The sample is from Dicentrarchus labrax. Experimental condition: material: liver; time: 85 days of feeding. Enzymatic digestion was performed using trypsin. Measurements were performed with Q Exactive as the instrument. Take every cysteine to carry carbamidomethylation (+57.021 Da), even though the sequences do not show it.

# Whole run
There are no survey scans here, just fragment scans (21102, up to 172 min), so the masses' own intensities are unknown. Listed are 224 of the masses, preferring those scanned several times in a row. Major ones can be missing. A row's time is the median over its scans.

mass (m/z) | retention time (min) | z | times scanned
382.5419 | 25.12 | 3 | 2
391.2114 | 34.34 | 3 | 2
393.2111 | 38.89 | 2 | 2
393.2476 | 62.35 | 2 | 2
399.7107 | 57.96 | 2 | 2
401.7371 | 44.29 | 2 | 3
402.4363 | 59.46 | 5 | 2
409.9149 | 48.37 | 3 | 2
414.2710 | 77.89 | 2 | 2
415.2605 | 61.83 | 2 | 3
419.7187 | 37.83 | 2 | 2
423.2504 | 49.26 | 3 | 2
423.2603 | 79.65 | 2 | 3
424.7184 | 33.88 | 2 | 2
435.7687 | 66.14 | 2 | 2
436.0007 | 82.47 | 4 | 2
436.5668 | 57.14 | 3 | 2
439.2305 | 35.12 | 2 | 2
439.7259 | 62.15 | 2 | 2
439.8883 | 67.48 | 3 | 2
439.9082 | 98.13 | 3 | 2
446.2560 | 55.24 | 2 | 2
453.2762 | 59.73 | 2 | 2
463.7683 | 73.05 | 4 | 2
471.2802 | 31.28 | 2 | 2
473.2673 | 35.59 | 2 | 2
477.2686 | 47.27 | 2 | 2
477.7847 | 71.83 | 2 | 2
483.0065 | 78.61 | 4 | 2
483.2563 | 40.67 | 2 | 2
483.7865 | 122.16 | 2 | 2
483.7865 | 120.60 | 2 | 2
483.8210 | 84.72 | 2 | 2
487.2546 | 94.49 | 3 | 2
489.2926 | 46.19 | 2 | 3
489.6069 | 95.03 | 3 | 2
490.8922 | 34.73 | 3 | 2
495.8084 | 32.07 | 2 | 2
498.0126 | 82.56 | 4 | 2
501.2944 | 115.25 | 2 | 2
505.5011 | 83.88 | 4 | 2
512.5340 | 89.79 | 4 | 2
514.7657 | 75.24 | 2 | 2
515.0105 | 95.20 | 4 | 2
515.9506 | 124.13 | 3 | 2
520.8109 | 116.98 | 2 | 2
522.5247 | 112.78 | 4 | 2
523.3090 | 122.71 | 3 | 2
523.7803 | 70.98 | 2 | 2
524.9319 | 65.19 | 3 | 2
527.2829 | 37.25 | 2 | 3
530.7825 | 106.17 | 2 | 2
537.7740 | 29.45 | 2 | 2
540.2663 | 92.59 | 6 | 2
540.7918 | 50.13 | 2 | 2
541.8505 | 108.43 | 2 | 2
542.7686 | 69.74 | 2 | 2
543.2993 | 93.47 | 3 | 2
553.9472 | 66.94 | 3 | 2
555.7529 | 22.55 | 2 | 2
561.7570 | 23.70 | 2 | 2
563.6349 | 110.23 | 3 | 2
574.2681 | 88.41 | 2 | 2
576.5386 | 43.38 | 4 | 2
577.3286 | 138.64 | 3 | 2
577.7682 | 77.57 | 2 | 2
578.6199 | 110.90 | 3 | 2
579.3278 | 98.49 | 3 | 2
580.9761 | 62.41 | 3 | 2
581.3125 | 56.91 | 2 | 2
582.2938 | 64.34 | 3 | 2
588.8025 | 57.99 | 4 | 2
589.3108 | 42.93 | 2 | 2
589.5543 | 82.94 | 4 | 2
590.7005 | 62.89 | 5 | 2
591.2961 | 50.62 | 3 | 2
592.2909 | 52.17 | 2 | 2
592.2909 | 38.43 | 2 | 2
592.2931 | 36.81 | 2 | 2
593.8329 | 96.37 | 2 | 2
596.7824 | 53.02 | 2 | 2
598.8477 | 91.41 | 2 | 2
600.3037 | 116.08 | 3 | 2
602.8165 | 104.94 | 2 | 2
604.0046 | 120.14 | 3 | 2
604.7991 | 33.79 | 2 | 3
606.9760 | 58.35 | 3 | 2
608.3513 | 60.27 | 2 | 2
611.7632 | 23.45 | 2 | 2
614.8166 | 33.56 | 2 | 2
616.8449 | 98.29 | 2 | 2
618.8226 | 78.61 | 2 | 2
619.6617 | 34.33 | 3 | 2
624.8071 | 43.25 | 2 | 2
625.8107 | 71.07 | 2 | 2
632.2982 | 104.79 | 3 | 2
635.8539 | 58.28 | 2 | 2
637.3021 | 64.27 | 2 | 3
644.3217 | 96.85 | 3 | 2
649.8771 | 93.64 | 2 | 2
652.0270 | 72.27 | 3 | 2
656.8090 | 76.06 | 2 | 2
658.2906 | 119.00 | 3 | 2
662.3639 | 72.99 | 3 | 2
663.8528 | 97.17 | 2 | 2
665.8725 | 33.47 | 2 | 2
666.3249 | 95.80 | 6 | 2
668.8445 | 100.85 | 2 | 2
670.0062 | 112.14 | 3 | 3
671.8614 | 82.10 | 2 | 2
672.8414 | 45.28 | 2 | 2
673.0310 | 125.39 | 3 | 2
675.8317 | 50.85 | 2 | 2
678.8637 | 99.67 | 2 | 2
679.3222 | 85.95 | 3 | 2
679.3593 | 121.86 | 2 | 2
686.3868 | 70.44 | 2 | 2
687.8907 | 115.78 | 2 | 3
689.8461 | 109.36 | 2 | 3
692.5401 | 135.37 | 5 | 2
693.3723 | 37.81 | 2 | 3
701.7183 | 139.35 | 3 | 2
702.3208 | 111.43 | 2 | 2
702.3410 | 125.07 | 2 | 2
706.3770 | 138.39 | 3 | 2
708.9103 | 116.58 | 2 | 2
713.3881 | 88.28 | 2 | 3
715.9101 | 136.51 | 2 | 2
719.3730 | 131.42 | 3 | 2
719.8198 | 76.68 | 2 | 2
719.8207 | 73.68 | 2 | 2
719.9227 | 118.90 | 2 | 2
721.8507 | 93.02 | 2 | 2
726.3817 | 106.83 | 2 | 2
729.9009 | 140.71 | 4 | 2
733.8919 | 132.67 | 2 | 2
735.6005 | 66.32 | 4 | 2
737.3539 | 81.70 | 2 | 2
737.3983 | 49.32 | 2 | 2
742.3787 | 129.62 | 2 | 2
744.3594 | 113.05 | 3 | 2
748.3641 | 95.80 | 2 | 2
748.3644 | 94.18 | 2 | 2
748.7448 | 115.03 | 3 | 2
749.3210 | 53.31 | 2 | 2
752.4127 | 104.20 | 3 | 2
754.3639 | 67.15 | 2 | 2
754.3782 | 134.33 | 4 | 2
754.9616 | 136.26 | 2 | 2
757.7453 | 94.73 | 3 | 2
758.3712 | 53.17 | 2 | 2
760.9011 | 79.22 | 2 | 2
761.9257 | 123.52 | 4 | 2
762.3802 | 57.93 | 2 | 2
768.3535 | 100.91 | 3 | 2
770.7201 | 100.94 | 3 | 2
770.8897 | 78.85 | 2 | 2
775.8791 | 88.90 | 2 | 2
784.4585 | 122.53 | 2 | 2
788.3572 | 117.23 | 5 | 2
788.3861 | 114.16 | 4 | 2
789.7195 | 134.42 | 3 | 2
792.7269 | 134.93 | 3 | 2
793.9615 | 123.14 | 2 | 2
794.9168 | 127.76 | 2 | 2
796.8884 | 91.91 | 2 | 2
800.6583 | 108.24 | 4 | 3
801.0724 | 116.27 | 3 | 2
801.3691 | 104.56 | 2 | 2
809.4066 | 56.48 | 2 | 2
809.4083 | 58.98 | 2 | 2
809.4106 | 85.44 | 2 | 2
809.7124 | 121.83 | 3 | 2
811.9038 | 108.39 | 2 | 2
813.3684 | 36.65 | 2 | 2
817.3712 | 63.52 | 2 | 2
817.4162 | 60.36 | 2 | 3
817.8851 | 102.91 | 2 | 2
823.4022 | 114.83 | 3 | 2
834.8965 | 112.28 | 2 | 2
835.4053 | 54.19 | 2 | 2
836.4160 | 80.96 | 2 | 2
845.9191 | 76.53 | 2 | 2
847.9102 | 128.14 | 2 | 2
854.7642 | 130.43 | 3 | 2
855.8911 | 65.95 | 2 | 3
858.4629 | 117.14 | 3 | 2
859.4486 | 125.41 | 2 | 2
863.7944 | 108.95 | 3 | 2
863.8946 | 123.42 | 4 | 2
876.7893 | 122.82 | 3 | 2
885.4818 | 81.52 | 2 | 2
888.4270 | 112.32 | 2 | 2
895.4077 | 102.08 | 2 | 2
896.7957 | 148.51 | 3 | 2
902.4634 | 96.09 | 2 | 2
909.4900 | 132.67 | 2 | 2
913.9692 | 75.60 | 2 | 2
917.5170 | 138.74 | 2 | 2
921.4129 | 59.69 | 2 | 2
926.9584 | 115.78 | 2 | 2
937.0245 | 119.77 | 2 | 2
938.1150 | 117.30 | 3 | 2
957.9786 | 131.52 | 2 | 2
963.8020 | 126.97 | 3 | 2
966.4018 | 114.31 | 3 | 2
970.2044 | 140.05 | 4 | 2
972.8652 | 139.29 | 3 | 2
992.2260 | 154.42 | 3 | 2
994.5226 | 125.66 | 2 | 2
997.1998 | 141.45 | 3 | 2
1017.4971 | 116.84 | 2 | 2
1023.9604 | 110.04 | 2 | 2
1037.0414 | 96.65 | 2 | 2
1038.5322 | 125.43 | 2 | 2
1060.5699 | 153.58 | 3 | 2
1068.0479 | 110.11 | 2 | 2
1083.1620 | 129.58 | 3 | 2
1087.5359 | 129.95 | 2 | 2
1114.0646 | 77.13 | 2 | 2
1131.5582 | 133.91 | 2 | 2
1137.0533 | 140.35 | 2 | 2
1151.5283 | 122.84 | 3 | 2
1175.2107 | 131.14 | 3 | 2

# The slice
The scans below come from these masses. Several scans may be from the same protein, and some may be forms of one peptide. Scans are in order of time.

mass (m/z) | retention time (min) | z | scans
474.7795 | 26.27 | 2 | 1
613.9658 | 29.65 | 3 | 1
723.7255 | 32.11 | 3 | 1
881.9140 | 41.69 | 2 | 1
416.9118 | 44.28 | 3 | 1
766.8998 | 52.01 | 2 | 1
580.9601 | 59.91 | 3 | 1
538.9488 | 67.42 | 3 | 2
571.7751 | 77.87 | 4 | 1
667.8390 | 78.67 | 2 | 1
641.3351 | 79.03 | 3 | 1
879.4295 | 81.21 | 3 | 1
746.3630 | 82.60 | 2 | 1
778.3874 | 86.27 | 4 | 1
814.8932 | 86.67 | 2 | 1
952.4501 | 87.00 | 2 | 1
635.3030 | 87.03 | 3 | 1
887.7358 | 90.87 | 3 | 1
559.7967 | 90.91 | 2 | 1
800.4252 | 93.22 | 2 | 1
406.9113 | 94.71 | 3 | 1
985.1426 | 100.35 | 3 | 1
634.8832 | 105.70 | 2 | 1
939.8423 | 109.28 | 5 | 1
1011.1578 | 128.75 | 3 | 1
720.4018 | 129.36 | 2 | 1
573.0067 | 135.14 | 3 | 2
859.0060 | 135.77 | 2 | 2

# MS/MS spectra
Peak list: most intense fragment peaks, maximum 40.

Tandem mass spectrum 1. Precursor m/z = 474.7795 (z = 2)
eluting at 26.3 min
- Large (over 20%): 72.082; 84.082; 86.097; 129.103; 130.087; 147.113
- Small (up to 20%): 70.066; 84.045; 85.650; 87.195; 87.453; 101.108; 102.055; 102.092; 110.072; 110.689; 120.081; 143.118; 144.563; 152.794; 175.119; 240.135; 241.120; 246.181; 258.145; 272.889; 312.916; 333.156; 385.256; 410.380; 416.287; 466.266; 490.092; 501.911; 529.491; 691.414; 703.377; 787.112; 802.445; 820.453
First choice: KEFQGLVK [high]
Peak labels:
y(1)	147.113
y(2)	246.181
y(4)	416.287
y(6)	691.414
y(7)	820.453
b(2)	258.145
b(6)	703.377
b(7)	802.445
y(1)-H2O	129.103
y(1)-NH3	130.087
b(2)-H2O	240.135
b(2)-NH3	241.120
a(1)	101.108
precursor-NH3++	466.266
FQG internal	333.156
imm. V	72.082
imm. E-H2O	84.045
imm. K-NH3	84.082
imm. L/I	86.097
imm. E	102.055
imm. F	120.081

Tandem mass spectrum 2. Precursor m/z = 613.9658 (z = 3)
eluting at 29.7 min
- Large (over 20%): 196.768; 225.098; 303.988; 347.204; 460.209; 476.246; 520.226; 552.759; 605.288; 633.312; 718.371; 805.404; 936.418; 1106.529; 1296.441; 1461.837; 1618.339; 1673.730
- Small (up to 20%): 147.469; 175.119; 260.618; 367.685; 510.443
First choice: HSSHALTSDVSIEETAR [high]
Peak labels:
y(1)	175.119
y(3)	347.204
y(4)	476.246
y(5)	605.288
y(6)	718.371
y(7)	805.404
y(10)	1106.529
b(2)	225.098
b(5)	520.226
b(5)++	260.618
b(6)	633.312
b(7)++	367.685
b(9)	936.418
b(11)-H2O++	552.759

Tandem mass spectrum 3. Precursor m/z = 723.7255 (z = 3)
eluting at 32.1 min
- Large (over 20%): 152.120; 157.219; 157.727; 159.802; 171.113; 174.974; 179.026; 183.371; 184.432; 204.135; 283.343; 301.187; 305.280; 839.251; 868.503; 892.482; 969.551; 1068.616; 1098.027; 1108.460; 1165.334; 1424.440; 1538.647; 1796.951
First choice: VAAQQSATGTSVVTVRPSQPGK [fairly high]
Peak labels:
y(2)	204.135
y(3)	301.187
y(8)	868.503
y(9)	969.551
y(10)	1068.616
b(2)	171.113

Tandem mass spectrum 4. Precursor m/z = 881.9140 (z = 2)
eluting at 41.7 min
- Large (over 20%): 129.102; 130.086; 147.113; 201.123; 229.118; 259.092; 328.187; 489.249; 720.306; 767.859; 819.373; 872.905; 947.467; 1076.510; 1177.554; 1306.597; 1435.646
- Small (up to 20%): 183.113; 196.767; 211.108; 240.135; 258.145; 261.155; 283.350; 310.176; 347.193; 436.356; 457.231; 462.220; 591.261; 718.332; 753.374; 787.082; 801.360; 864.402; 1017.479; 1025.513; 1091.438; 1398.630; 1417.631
First choice: EVVEETEKVEEDAEK [high]
Peak labels:
y(1)	147.113
y(3)	347.193
y(4)	462.220
y(5)	591.261
y(6)	720.306
y(7)	819.373
y(8)	947.467
y(9)	1076.510
y(10)	1177.554
y(11)	1306.597
y(12)	1435.646
y(12)++	718.332
y(13)++	767.859
b(2)	229.118
b(3)	328.187
b(4)	457.231
y(1)-H2O	129.102
y(1)-NH3	130.086
y(2)-H2O	258.145
y(7)-H2O	801.360
y(12)-H2O	1417.631
b(2)-H2O	211.108
b(3)-H2O	310.176
b(9)-H2O	1025.513
b(12)-H2O	1398.630
a(2)	201.123
precursor-H2O++	872.905
EE internal	259.092

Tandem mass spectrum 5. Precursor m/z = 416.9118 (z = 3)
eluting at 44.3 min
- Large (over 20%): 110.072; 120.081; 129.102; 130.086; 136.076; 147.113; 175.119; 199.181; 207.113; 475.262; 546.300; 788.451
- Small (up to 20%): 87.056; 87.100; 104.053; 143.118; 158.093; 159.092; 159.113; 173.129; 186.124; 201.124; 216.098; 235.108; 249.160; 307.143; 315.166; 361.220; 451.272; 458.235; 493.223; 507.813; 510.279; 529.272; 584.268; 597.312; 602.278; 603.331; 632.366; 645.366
First choice: AYLLGKEEVVK [high]
Peak labels:
y(1)	147.113
y(3)++	173.129
y(5)	603.331
y(7)	788.451
y(8)++	451.272
y(9)++	507.813
b(2)	235.108
y(1)-H2O	129.102
y(1)-NH3	130.086
a(2)	207.113
imm. Y	136.076
Another precursor seems to contribute: TNVSEAVANSVR (3+), giving y(1) 175.119, b(2) 216.098, b(3) 315.166, y(3) 361.220, y(4) 475.262, y(5) 546.300, b(6) 602.278, y(6) 645.366

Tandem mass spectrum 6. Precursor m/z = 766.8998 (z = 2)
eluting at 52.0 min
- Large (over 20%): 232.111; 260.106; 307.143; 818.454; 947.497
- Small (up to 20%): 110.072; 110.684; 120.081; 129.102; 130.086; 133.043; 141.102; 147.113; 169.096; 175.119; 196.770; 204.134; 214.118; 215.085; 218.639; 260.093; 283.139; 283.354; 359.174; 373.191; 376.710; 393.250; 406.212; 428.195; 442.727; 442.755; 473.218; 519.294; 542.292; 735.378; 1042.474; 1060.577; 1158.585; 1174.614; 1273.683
First choice: no confident match

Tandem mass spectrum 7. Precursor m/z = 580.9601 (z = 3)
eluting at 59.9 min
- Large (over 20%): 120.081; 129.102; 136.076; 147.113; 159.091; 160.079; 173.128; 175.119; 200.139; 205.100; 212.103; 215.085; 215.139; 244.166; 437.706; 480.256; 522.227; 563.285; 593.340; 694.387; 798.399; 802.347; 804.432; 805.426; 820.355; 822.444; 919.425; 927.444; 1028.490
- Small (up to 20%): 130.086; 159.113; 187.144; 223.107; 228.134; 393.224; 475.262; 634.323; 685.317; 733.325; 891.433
First choice: SYRDPNSVQTLSAFR [high]
Peak labels:
y(1)	175.119
y(3)	393.224
y(4)	480.256
y(5)	593.340
y(6)	694.387
y(7)	822.444
b(4)	522.227
b(6)	733.325
b(7)	820.355
b(8)	919.425
y(7)-H2O	804.432
y(7)-NH3	805.426
b(7)-H2O	802.347
a(2)	223.107
a(8)	891.433
TL-CO internal	187.144
VQ-CO internal	200.139
PN internal	212.103
TL internal	215.139
VQ internal	228.134
imm. F	120.081
imm. Y	136.076

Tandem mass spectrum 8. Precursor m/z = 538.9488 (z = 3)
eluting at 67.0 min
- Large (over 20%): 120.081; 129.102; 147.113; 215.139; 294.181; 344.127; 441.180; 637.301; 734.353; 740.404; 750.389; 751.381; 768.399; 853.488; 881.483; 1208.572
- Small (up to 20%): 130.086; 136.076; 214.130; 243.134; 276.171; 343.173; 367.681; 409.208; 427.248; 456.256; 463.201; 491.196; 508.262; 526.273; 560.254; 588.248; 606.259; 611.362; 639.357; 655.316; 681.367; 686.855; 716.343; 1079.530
First choice: IEGRPGASLPPMDFK [high]
Peak labels:
y(1)	147.113
y(2)	294.181
y(3)	409.208
y(5)	637.301
y(6)	734.353
y(6)++	367.681
y(13)++	686.855
y(14)++	751.381
b(2)	243.134
b(4)	456.256
b(7)	681.367
b(8)	768.399
b(9)	881.483
y(1)-H2O	129.102
y(1)-NH3	130.086
y(2)-H2O	276.171
y(6)-H2O	716.343
b(8)-H2O	750.389
a(2)	215.139
a(8)	740.404
a(9)	853.488
GR internal	214.130
EGR internal	343.173
PMD internal	344.127
PPMD internal	441.180
PMDF internal	491.196
PPMDF internal	588.248
imm. F	120.081

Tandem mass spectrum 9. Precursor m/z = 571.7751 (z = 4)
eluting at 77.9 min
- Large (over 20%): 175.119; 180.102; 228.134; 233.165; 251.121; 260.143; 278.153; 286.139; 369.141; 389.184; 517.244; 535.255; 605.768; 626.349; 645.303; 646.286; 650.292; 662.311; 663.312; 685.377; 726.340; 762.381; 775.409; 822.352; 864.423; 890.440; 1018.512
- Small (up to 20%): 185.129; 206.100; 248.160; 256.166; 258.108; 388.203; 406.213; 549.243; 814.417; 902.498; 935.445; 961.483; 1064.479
First choice: MKEPASHGWGELAGAVQEQMK [high]
Peak labels:
y(2)	278.153
y(3)	406.213
y(4)	535.255
y(5)	663.312
y(6)	762.381
y(8)	890.440
y(9)	961.483
b(2)	260.143
b(3)	389.184
b(11)++	605.768
b(12)++	662.311
b(14)++	726.340
y(3)-H2O	388.203
y(4)-H2O	517.244
y(5)-H2O	645.303
y(5)-NH3	646.286
LA internal	185.129
VQ internal	228.134
QE internal	258.108

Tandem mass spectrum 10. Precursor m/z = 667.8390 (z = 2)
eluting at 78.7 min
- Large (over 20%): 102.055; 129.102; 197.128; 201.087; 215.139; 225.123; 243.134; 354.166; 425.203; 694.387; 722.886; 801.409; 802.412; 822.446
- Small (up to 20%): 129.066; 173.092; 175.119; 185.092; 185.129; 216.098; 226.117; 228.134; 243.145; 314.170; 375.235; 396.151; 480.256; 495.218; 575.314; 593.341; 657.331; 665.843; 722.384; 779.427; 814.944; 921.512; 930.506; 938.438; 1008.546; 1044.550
Compared with scan 7, the neutral mass is about 406.20 Da lighter. The peaks in common include scan 7's y(1), y(4), y(5), y(6) and y(7).
First choice: DPNSVQTLSAFR [high]
Peak labels:
y(1)	175.119
y(4)	480.256
y(5)	593.341
y(6)	694.387
y(7)	822.446
y(8)	921.512
y(9)	1008.546
b(4)-H2O	396.151
b(5)-H2O	495.218
a(2)	185.092

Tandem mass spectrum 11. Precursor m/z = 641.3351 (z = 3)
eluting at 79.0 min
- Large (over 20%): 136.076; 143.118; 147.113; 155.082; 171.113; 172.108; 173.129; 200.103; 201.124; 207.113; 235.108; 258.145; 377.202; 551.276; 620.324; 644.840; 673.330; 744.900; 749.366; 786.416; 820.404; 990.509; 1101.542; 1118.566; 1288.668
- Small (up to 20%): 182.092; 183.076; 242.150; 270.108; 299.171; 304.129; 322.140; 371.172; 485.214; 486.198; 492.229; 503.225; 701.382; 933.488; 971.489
First choice: QASFSIGLQGIAEKDTEK [high]
Peak labels:
y(1)	147.113
y(3)	377.202
y(4)	492.229
y(5)	620.324
y(6)	749.366
y(7)	820.404
y(8)	933.488
y(9)	990.509
y(10)	1118.566
y(12)	1288.668
y(12)++	644.840
y(13)++	701.382
y(14)++	744.900
b(2)	200.103
y(2)-H2O	258.145
y(10)-NH3	1101.542
y(10)-NH3++	551.276
b(2)-H2O	182.092
b(2)-NH3	183.076
b(3)-NH3	270.108
b(5)-H2O	503.225
b(7)-H2O	673.330
b(8)-H2O	786.416
b(10)-H2O	971.489
a(2)	172.108
IG-CO internal	143.118
IG internal	171.113
SI-CO internal	173.129
SI internal	201.124
SF-CO internal	207.113
SF internal	235.108
LQ internal	242.150
GLQ internal	299.171
SFS-H2O internal	304.129
SFS internal	322.140

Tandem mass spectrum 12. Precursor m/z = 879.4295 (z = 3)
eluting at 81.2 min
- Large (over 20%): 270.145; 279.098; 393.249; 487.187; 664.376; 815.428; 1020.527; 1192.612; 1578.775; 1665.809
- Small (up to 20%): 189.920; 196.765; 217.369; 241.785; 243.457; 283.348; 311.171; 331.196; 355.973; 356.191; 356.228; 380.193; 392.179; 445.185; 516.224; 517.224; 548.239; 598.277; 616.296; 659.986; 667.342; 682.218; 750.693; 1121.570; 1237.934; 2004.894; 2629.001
First choice: YDIPATPAAASPAMSATPMQPVHSPK [fairly high]
Peak labels:
y(3)	331.196
y(6)	664.376
y(9)	1020.527
y(10)	1121.570
y(11)	1192.612
y(15)	1578.775
y(16)	1665.809
b(2)	279.098
b(3)	392.179
PAT internal	270.145
PAAA internal	311.171

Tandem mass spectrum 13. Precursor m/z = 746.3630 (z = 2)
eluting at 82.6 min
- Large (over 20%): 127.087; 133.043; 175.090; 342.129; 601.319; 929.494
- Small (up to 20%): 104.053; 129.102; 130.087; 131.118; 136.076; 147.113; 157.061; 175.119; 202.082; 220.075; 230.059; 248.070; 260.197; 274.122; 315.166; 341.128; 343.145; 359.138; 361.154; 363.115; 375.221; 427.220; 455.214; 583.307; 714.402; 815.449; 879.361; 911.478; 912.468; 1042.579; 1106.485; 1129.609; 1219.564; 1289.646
First choice: AMCSLNTLPEDLK [high]
Peak labels:
y(1)	147.113
y(2)	260.197
y(3)	375.221
y(5)	601.319
y(6)	714.402
y(7)	815.449
y(8)	929.494
y(9)	1042.579
y(10)	1129.609
y(11)	1289.646
b(3)	363.115
y(1)-H2O	129.102
y(1)-NH3	130.087
y(5)-H2O	583.307
y(8)-H2O	911.478
y(8)-NH3	912.468
a(2)	175.090
CS-CO internal	220.075
CS-H2O internal	230.059
CS internal	248.070
SLN internal	315.166
PED internal	342.129
CSL-H2O internal	343.145
CSL internal	361.154
LPED internal	455.214
imm. M	104.053
imm. C(cam)	133.043

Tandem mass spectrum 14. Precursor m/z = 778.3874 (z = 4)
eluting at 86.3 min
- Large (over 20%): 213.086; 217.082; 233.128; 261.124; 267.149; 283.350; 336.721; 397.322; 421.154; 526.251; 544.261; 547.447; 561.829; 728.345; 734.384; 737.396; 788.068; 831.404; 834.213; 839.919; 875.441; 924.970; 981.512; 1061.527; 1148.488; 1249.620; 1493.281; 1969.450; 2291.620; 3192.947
First choice: VVETDPSPYCIVAPDTVIHCEGEPIRR as its M+1 isotope [fairly high]
Peak labels:
y(14)++	839.919
y(15)++	875.441
y(16)++	924.970
y(17)++	981.512
y(18)++	1061.527
b(5)	544.261
b(7)	728.345
b(10)	1148.488
y(14)-NH3++	831.404
b(5)-H2O	526.251
DP internal	213.086
TD internal	217.082
PY-CO internal	233.128
PY internal	261.124
PYC internal	421.154

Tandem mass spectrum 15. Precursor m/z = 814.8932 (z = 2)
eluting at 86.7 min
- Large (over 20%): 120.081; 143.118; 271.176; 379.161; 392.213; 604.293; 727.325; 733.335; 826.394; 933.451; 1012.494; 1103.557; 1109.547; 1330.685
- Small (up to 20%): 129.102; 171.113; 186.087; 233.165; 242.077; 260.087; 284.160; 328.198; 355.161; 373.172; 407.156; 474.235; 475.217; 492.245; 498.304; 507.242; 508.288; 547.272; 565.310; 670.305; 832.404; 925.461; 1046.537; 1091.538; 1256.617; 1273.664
First choice: IGSDFPSVVGYDGSTK [high]
Peak labels:
y(4)	392.213
y(5)	507.242
y(6)	670.305
y(7)	727.325
y(8)	826.394
y(9)	925.461
y(10)	1012.494
y(11)	1109.547
y(12)	1256.617
b(2)	171.113
b(4)	373.172
y(1)-H2O	129.102
y(11)-H2O	1091.538
b(4)-H2O	355.161
a(2)	143.118
GSD-H2O internal	242.077
GSD internal	260.087
PSV internal	284.160
GSDF internal	407.156
imm. F	120.081
Another precursor seems to contribute: GAGIGGLGITVEGPSESK (2+), giving b(3) 186.087, y(5) 547.272, y(6) 604.293, y(7) 733.335, y(8) 832.404, y(9) 933.451, y(10) 1046.537, y(11) 1103.557, y(13) 1273.664, y(14) 1330.685

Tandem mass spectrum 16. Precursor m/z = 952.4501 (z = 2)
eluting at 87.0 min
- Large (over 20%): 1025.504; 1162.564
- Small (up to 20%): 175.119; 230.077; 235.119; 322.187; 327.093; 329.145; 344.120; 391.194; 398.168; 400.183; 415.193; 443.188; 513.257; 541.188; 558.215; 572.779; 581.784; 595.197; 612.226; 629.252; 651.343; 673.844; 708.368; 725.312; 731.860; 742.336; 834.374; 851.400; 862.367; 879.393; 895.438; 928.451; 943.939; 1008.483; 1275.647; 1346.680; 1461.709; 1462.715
First choice: DNNVDAIHPGYGFLSER [high]
Peak labels:
y(1)	175.119
y(3)	391.194
y(5)	651.343
y(6)	708.368
y(8)	928.451
y(9)	1025.504
y(9)++	513.257
y(10)	1162.564
y(10)++	581.784
y(11)	1275.647
y(12)	1346.680
y(12)++	673.844
y(13)	1461.709
b(2)	230.077
b(3)	344.120
b(4)	443.188
b(5)	558.215
b(6)	629.252
b(7)	742.336
b(8)	879.393
y(9)-NH3	1008.483
y(10)-H2O++	572.779
b(3)-NH3	327.093
b(5)-NH3	541.188
b(6)-NH3	612.226
b(7)-NH3	725.312
b(8)-NH3	862.367
a(4)	415.193
a(8)	851.400
precursor-NH3++	943.939
HP internal	235.119
AIH internal	322.187
NVD internal	329.145
NVDA internal	400.183
y(13) isotope	1462.715

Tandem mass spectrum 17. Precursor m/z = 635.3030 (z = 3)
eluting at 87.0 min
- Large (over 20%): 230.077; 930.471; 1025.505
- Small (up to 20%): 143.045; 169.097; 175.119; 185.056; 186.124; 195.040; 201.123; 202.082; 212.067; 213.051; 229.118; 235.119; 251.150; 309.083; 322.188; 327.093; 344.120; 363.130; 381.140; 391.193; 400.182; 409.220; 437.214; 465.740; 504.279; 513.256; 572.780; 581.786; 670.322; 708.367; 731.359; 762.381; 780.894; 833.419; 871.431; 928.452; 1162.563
The same neutral mass as scan 16, in a different charge state and at about the same time. Shared peaks include that scan's y(1), y(3), y(6), y(8), y(9), y(9)++, y(10) and y(10)++.
First choice: DNNVDAIHPGYGFLSER [high]
Peak labels:
y(1)	175.119
y(3)	391.193
y(4)	504.279
y(6)	708.367
y(7)	871.431
y(8)	928.452
y(9)	1025.505
y(9)++	513.256
y(10)	1162.563
y(10)++	581.786
y(13)++	731.359
y(14)++	780.894
b(2)	230.077
b(3)	344.120
y(10)-H2O++	572.780
b(2)-H2O	212.067
b(2)-NH3	213.051
b(3)-NH3	327.093
a(2)	202.082
LS internal	201.123
HP internal	235.119
IH internal	251.150
AIH internal	322.188
NVDA internal	400.182
DAIH internal	437.214

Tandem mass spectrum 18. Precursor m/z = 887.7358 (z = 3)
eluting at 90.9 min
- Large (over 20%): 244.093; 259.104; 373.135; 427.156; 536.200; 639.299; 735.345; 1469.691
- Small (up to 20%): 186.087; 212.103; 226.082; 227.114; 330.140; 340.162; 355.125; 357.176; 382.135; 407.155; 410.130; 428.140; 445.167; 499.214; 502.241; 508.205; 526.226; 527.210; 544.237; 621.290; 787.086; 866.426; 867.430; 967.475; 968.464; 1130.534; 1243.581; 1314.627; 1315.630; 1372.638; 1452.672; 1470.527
First choice: SGNADVYENEIPGGQYTNLHFQAH [high]
Peak labels:
y(2)	227.114
y(4)	502.241
y(5)	639.299
y(7)	866.426
y(8)	967.475
y(9)	1130.534
y(12)	1372.638
y(13)	1469.691
y(13)++	735.345
b(3)	259.104
b(4)	330.140
b(5)	445.167
b(6)	544.237
y(10)-NH3++	621.290
y(13)-NH3	1452.672
b(5)-H2O	427.156
b(5)-NH3	428.140
b(6)-H2O	526.226
b(6)-NH3	527.210
NA internal	186.087
PGG internal	212.103
EN-H2O internal	226.082
EN internal	244.093
PGGQ internal	340.162
ENE-H2O internal	355.125
NEI internal	357.176
ENE internal	373.135
YEN internal	407.155
YENE internal	536.200

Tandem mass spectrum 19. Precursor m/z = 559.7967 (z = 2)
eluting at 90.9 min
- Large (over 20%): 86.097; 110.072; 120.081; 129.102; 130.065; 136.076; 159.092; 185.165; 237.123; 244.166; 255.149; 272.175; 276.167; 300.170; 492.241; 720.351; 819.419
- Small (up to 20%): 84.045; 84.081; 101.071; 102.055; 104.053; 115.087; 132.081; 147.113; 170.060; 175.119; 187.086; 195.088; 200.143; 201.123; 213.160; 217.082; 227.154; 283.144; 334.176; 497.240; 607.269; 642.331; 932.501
First choice: WLVLDTDTR [high]
Peak labels:
y(1)	175.119
y(2)	276.167
y(4)	492.241
y(5)	607.269
y(6)	720.351
y(7)	819.419
y(8)	932.501
b(2)	300.170
a(2)	272.175
LV-CO internal	185.165
LV internal	213.160
DT internal	217.082
imm. L/I	86.097
imm. W	159.092

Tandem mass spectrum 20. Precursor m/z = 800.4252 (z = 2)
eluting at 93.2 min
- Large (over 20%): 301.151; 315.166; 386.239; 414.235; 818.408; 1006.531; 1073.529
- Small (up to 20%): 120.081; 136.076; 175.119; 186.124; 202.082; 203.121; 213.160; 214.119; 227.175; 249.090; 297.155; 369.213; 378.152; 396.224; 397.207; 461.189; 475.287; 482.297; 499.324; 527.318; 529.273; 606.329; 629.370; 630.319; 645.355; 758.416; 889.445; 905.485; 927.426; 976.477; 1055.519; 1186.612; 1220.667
First choice: LSNVLPSAPDMSQLK [high]
Peak labels:
y(4)	475.287
y(5)	606.329
y(7)	818.408
y(8)	889.445
y(9)	976.477
y(10)	1073.529
y(11)	1186.612
b(3)	315.166
b(4)	414.235
b(5)	527.318
y(10)-H2O	1055.519
b(3)-H2O	297.155
b(4)-H2O	396.224
b(4)-NH3	397.207
a(4)	386.239
a(5)	499.324
NV-CO internal	186.124
SN internal	202.082
VL internal	213.160
NV internal	214.119
SNV internal	301.151
LPSA internal	369.213

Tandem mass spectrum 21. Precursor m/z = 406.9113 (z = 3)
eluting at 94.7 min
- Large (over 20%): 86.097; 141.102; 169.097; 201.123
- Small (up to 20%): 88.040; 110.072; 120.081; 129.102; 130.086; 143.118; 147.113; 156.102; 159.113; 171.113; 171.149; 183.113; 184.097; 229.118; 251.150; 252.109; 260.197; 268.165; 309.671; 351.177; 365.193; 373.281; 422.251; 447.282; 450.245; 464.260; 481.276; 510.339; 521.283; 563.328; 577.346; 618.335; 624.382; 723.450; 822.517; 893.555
First choice: DLPAVVNHILK [high]
Peak labels:
y(1)	147.113
y(2)	260.197
y(3)	373.281
y(4)	510.339
y(5)	624.382
y(6)	723.450
y(7)	822.517
y(8)	893.555
y(8)++	447.282
b(2)	229.118
y(1)-H2O	129.102
y(1)-NH3	130.086
a(1)	88.040
a(2)	201.123
PA-CO internal	141.102
AV-CO internal	143.118
PA internal	169.097
AV internal	171.113
HI internal	251.150
NH internal	252.109
PAV internal	268.165
VNH internal	351.177
NHI internal	365.193
VVNH internal	450.245
VNHI internal	464.260
PAVVN internal	481.276
PAVVNH internal	618.335
imm. L/I	86.097
imm. H	110.072

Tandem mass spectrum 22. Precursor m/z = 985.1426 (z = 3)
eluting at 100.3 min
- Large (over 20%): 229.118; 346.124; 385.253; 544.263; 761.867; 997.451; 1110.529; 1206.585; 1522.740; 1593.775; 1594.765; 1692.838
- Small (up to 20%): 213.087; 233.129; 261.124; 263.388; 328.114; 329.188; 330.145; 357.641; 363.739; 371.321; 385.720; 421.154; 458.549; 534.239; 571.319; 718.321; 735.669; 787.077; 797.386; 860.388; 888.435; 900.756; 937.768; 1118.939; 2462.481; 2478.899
First choice: VVETDPSPYCIVAPDTVIHCEGEPIR [fairly high]
Peak labels:
y(3)	385.253
y(5)	571.319
y(7)	860.388
y(8)	997.451
y(9)	1110.529
y(13)	1522.740
y(13)++	761.867
y(14)	1593.775
y(14)++	797.386
y(15)	1692.838
b(5)	544.263
DP internal	213.087
VE internal	229.118
PY-CO internal	233.129
PY internal	261.124
ETD-H2O internal	328.114
ETD internal	346.124
PYC internal	421.154
PYCI internal	534.239
PSPYCI internal	718.321
y(14) isotope	1594.765

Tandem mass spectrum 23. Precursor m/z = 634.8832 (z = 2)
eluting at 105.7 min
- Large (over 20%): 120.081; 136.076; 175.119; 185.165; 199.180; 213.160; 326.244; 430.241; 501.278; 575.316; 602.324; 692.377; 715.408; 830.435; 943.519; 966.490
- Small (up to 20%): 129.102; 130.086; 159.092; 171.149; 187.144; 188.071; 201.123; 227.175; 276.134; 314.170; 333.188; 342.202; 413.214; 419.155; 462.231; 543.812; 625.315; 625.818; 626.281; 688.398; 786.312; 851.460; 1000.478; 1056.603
First choice: VLILDLTAPSAR [high]
Peak labels:
y(1)	175.119
y(3)	333.188
y(4)	430.241
y(5)	501.278
y(6)	602.324
y(7)	715.408
y(8)	830.435
y(9)	943.519
y(10)	1056.603
b(2)	213.160
b(3)	326.244
y(4)-NH3	413.214
a(2)	185.165
LI-CO internal	199.180
LI internal	227.175
ILD internal	342.202

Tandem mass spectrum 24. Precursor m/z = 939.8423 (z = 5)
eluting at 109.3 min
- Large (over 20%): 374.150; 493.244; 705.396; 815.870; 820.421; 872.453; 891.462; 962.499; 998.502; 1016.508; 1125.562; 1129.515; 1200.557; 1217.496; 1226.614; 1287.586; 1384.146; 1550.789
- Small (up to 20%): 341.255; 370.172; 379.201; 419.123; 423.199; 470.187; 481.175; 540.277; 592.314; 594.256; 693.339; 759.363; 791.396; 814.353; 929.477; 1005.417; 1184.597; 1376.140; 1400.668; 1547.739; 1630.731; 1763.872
First choice: no peptide assigned

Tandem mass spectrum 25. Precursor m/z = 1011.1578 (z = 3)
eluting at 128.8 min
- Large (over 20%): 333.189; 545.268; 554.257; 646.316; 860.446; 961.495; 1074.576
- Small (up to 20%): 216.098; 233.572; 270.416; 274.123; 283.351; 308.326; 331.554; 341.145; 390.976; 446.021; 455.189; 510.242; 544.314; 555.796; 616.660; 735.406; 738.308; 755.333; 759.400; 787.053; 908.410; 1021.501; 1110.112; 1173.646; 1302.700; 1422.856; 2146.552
First choice: SNPENNVGLITMANNCEVLTTLTPDTGR [fairly high]
Peak labels:
y(3)	333.189
y(5)	545.268
y(6)	646.316
y(7)	759.400
y(8)	860.446
y(9)	961.495
y(10)	1074.576
y(11)	1173.646
y(12)	1302.700
b(7)	755.333
y(4)-NH3++	216.098
b(7)-NH3	738.308
b(9)-NH3	908.410
b(10)-NH3	1021.501
NPE internal	341.145
NPEN internal	455.189
PENNV internal	554.257

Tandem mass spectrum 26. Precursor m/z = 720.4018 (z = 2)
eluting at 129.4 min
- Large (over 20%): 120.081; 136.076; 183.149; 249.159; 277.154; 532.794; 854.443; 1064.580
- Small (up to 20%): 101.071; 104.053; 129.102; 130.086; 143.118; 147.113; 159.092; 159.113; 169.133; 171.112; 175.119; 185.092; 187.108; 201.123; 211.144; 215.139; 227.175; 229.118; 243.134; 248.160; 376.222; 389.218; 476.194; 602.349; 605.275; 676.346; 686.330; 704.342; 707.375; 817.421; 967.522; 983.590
First choice: LYVPLFCSVITK [high]
Peak labels:
y(1)	147.113
y(2)	248.160
y(6)	707.375
y(7)	854.443
y(8)	967.522
y(9)	1064.580
y(9)++	532.794
b(2)	277.154
b(3)	376.222
y(1)-H2O	129.102
y(1)-NH3	130.086
a(2)	249.159
SV-CO internal	159.113
PL-CO internal	183.149
SV internal	187.108
PL internal	211.144
IT internal	215.139
PLFCS internal	605.275
PLFCSV internal	704.342
imm. F	120.081
imm. Y	136.076

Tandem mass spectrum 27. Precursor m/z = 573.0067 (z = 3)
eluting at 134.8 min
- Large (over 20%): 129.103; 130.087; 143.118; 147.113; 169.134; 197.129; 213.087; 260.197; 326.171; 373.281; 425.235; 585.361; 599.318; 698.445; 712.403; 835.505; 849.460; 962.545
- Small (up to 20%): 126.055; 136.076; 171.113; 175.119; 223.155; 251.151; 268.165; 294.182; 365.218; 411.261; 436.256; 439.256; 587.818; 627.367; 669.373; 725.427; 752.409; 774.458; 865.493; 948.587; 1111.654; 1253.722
First choice: GLPPVAAYLHIPDIIK [high]
Peak labels:
y(1)	147.113
y(2)	260.197
y(3)	373.281
y(5)	585.361
y(6)	698.445
y(7)	835.505
y(8)	948.587
y(9)	1111.654
y(11)	1253.722
y(11)++	627.367
y(13)++	725.427
b(2)	171.113
b(3)	268.165
b(4)	365.218
y(1)-H2O	129.103
y(1)-NH3	130.087
a(2)	143.118
PV-CO internal	169.134
PV internal	197.129
PD internal	213.087
LH-CO internal	223.155
LH internal	251.151
PPV internal	294.182
IPD internal	326.171
PPVAA internal	436.256
IPDI internal	439.256
PPVAAY internal	599.318
imm. Y	136.076

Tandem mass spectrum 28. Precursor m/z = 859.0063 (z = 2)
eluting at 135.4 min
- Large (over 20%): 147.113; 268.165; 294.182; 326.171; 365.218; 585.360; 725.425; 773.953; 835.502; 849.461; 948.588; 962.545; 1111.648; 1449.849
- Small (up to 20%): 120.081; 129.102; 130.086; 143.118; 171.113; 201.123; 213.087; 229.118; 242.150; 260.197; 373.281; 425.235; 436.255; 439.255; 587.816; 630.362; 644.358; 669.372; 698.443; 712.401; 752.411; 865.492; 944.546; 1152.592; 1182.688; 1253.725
The same neutral mass as scan 27, at another charge. The peaks in common include scan 27's y(3), y(5), y(6), y(7), y(8), y(9), y(11) and y(13)++.
First choice: GLPPVAAYLHIPDIIK [high]
Peak labels:
y(1)	147.113
y(2)	260.197
y(3)	373.281
y(5)	585.360
y(6)	698.443
y(7)	835.502
y(8)	948.588
y(9)	1111.648
y(10)	1182.688
y(11)	1253.725
y(13)	1449.849
y(13)++	725.425
y(14)++	773.953
b(2)	171.113
b(3)	268.165
b(4)	365.218
y(1)-H2O	129.102
y(1)-NH3	130.086
a(2)	143.118
DI-CO internal	201.123
PD internal	213.087
DI internal	229.118
VAA internal	242.150
PPV internal	294.182
IPD internal	326.171
PPVAA internal	436.255
IPDI internal	439.255

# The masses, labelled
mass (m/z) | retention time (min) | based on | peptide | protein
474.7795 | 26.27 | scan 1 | KEFQGLVK | S100 calcium binding protein U (A0A8C4GSZ8)
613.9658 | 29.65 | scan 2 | HSSHALTSDVSIEETAR | Zgc:162297 (A0A8P4G5M6)
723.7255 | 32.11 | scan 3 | VAAQQSATGTSVVTVRPSQPGK | HCFC1A
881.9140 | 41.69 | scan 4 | EVVEETEKVEEDAEK | S100 calcium binding protein U (A0A8C4GSZ8)
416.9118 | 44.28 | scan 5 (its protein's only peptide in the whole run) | AYLLGKEEVVK | Protein ref(2)P (A0A8P4KS53) (rests on one peptide)
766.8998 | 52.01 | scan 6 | no label | -
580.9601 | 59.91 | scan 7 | SYRDPNSVQTLSAFR | pitrm1
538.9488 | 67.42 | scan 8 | IEGRPGASLPPMDFK | Pyruvate carboxylase (A0A8C4HME9)
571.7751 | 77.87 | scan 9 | MKEPASHGWGELAGAVQEQMK | Thioredoxin reductase 1, cytoplasmic (A0A8P4K6V0)
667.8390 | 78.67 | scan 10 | DPNSVQTLSAFR | pitrm1
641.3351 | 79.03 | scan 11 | QASFSIGLQGIAEKDTEK | pitrm1
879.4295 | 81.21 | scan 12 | YDIPATPAAASPAMSATPMQPVHSPK | HCFC1A
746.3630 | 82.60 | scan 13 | AMCSLNTLPEDLK | pitrm1
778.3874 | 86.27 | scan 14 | VVETDPSPYCIVAPDTVIHCEGEPIRR as its M+1 isotope | vcp
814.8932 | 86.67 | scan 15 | IGSDFPSVVGYDGSTK | pitrm1
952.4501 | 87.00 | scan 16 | DNNVDAIHPGYGFLSER | Pyruvate carboxylase (A0A8C4HME9)
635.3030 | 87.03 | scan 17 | DNNVDAIHPGYGFLSER | Pyruvate carboxylase (A0A8C4HME9)
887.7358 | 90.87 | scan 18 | SGNADVYENEIPGGQYTNLHFQAH | Pyruvate carboxylase (A0A8C4HME9)
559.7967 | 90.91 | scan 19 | WLVLDTDTR | eml2
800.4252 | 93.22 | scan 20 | LSNVLPSAPDMSQLK | arfgap3
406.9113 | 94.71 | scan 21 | DLPAVVNHILK | lipf
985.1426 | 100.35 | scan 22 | VVETDPSPYCIVAPDTVIHCEGEPIR | vcp
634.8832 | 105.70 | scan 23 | VLILDLTAPSAR | Thioredoxin reductase 1, cytoplasmic (A0A8P4K6V0)
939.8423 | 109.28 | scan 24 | no label | -
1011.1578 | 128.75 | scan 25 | SNPENNVGLITMANNCEVLTTLTPDTGR | 26S proteasome non-ATPase regulatory subunit 4 (A0A8C4GSL8)
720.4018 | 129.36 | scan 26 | LYVPLFCSVITK | pitrm1
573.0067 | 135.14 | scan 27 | GLPPVAAYLHIPDIIK | Pyruvate carboxylase (A0A8C4HME9)
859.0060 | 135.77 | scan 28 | GLPPVAAYLHIPDIIK | Pyruvate carboxylase (A0A8C4HME9)

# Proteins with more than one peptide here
- Scans 1 and 4: 2 peptides of S100 calcium binding protein U (A0A8C4GSZ8). These scans cover residues 114-121 and 294-308 of its 326 residues.
- Scans 3 and 12: 2 peptides of Host cell factor 1 (HCFC1A, E6ZFQ6). These scans cover residues 401-426 and 461-482 of its 1724 residues.
- Scans 7, 10, 11, 13, 15 and 26: 6 peptides of Presequence protease, mitochondrial (pitrm1, A0A8C4ICH9). These scans cover residues 368-401, 597-621 and 910-924 of its 1025 residues.
- Scans 8, 16, 17, 18, 27 and 28: 4 peptides of Pyruvate carboxylase (LOC127379184, A0A8C4HME9). These scans cover residues 107-122, 126-142, 874-897 and 992-1006 of its 1197 residues.
- Scans 9 and 23: 2 peptides of Thioredoxin reductase 1, cytoplasmic (LOC127358961, A0A8P4K6V0). These scans cover residues 48-59 and 99-119 of its 522 residues.
- Scans 14 and 22: 2 peptides of Transitional endoplasmic reticulum ATPase (vcp, A0A8C4HW56). These scans cover residues 178-204 of its 819 residues.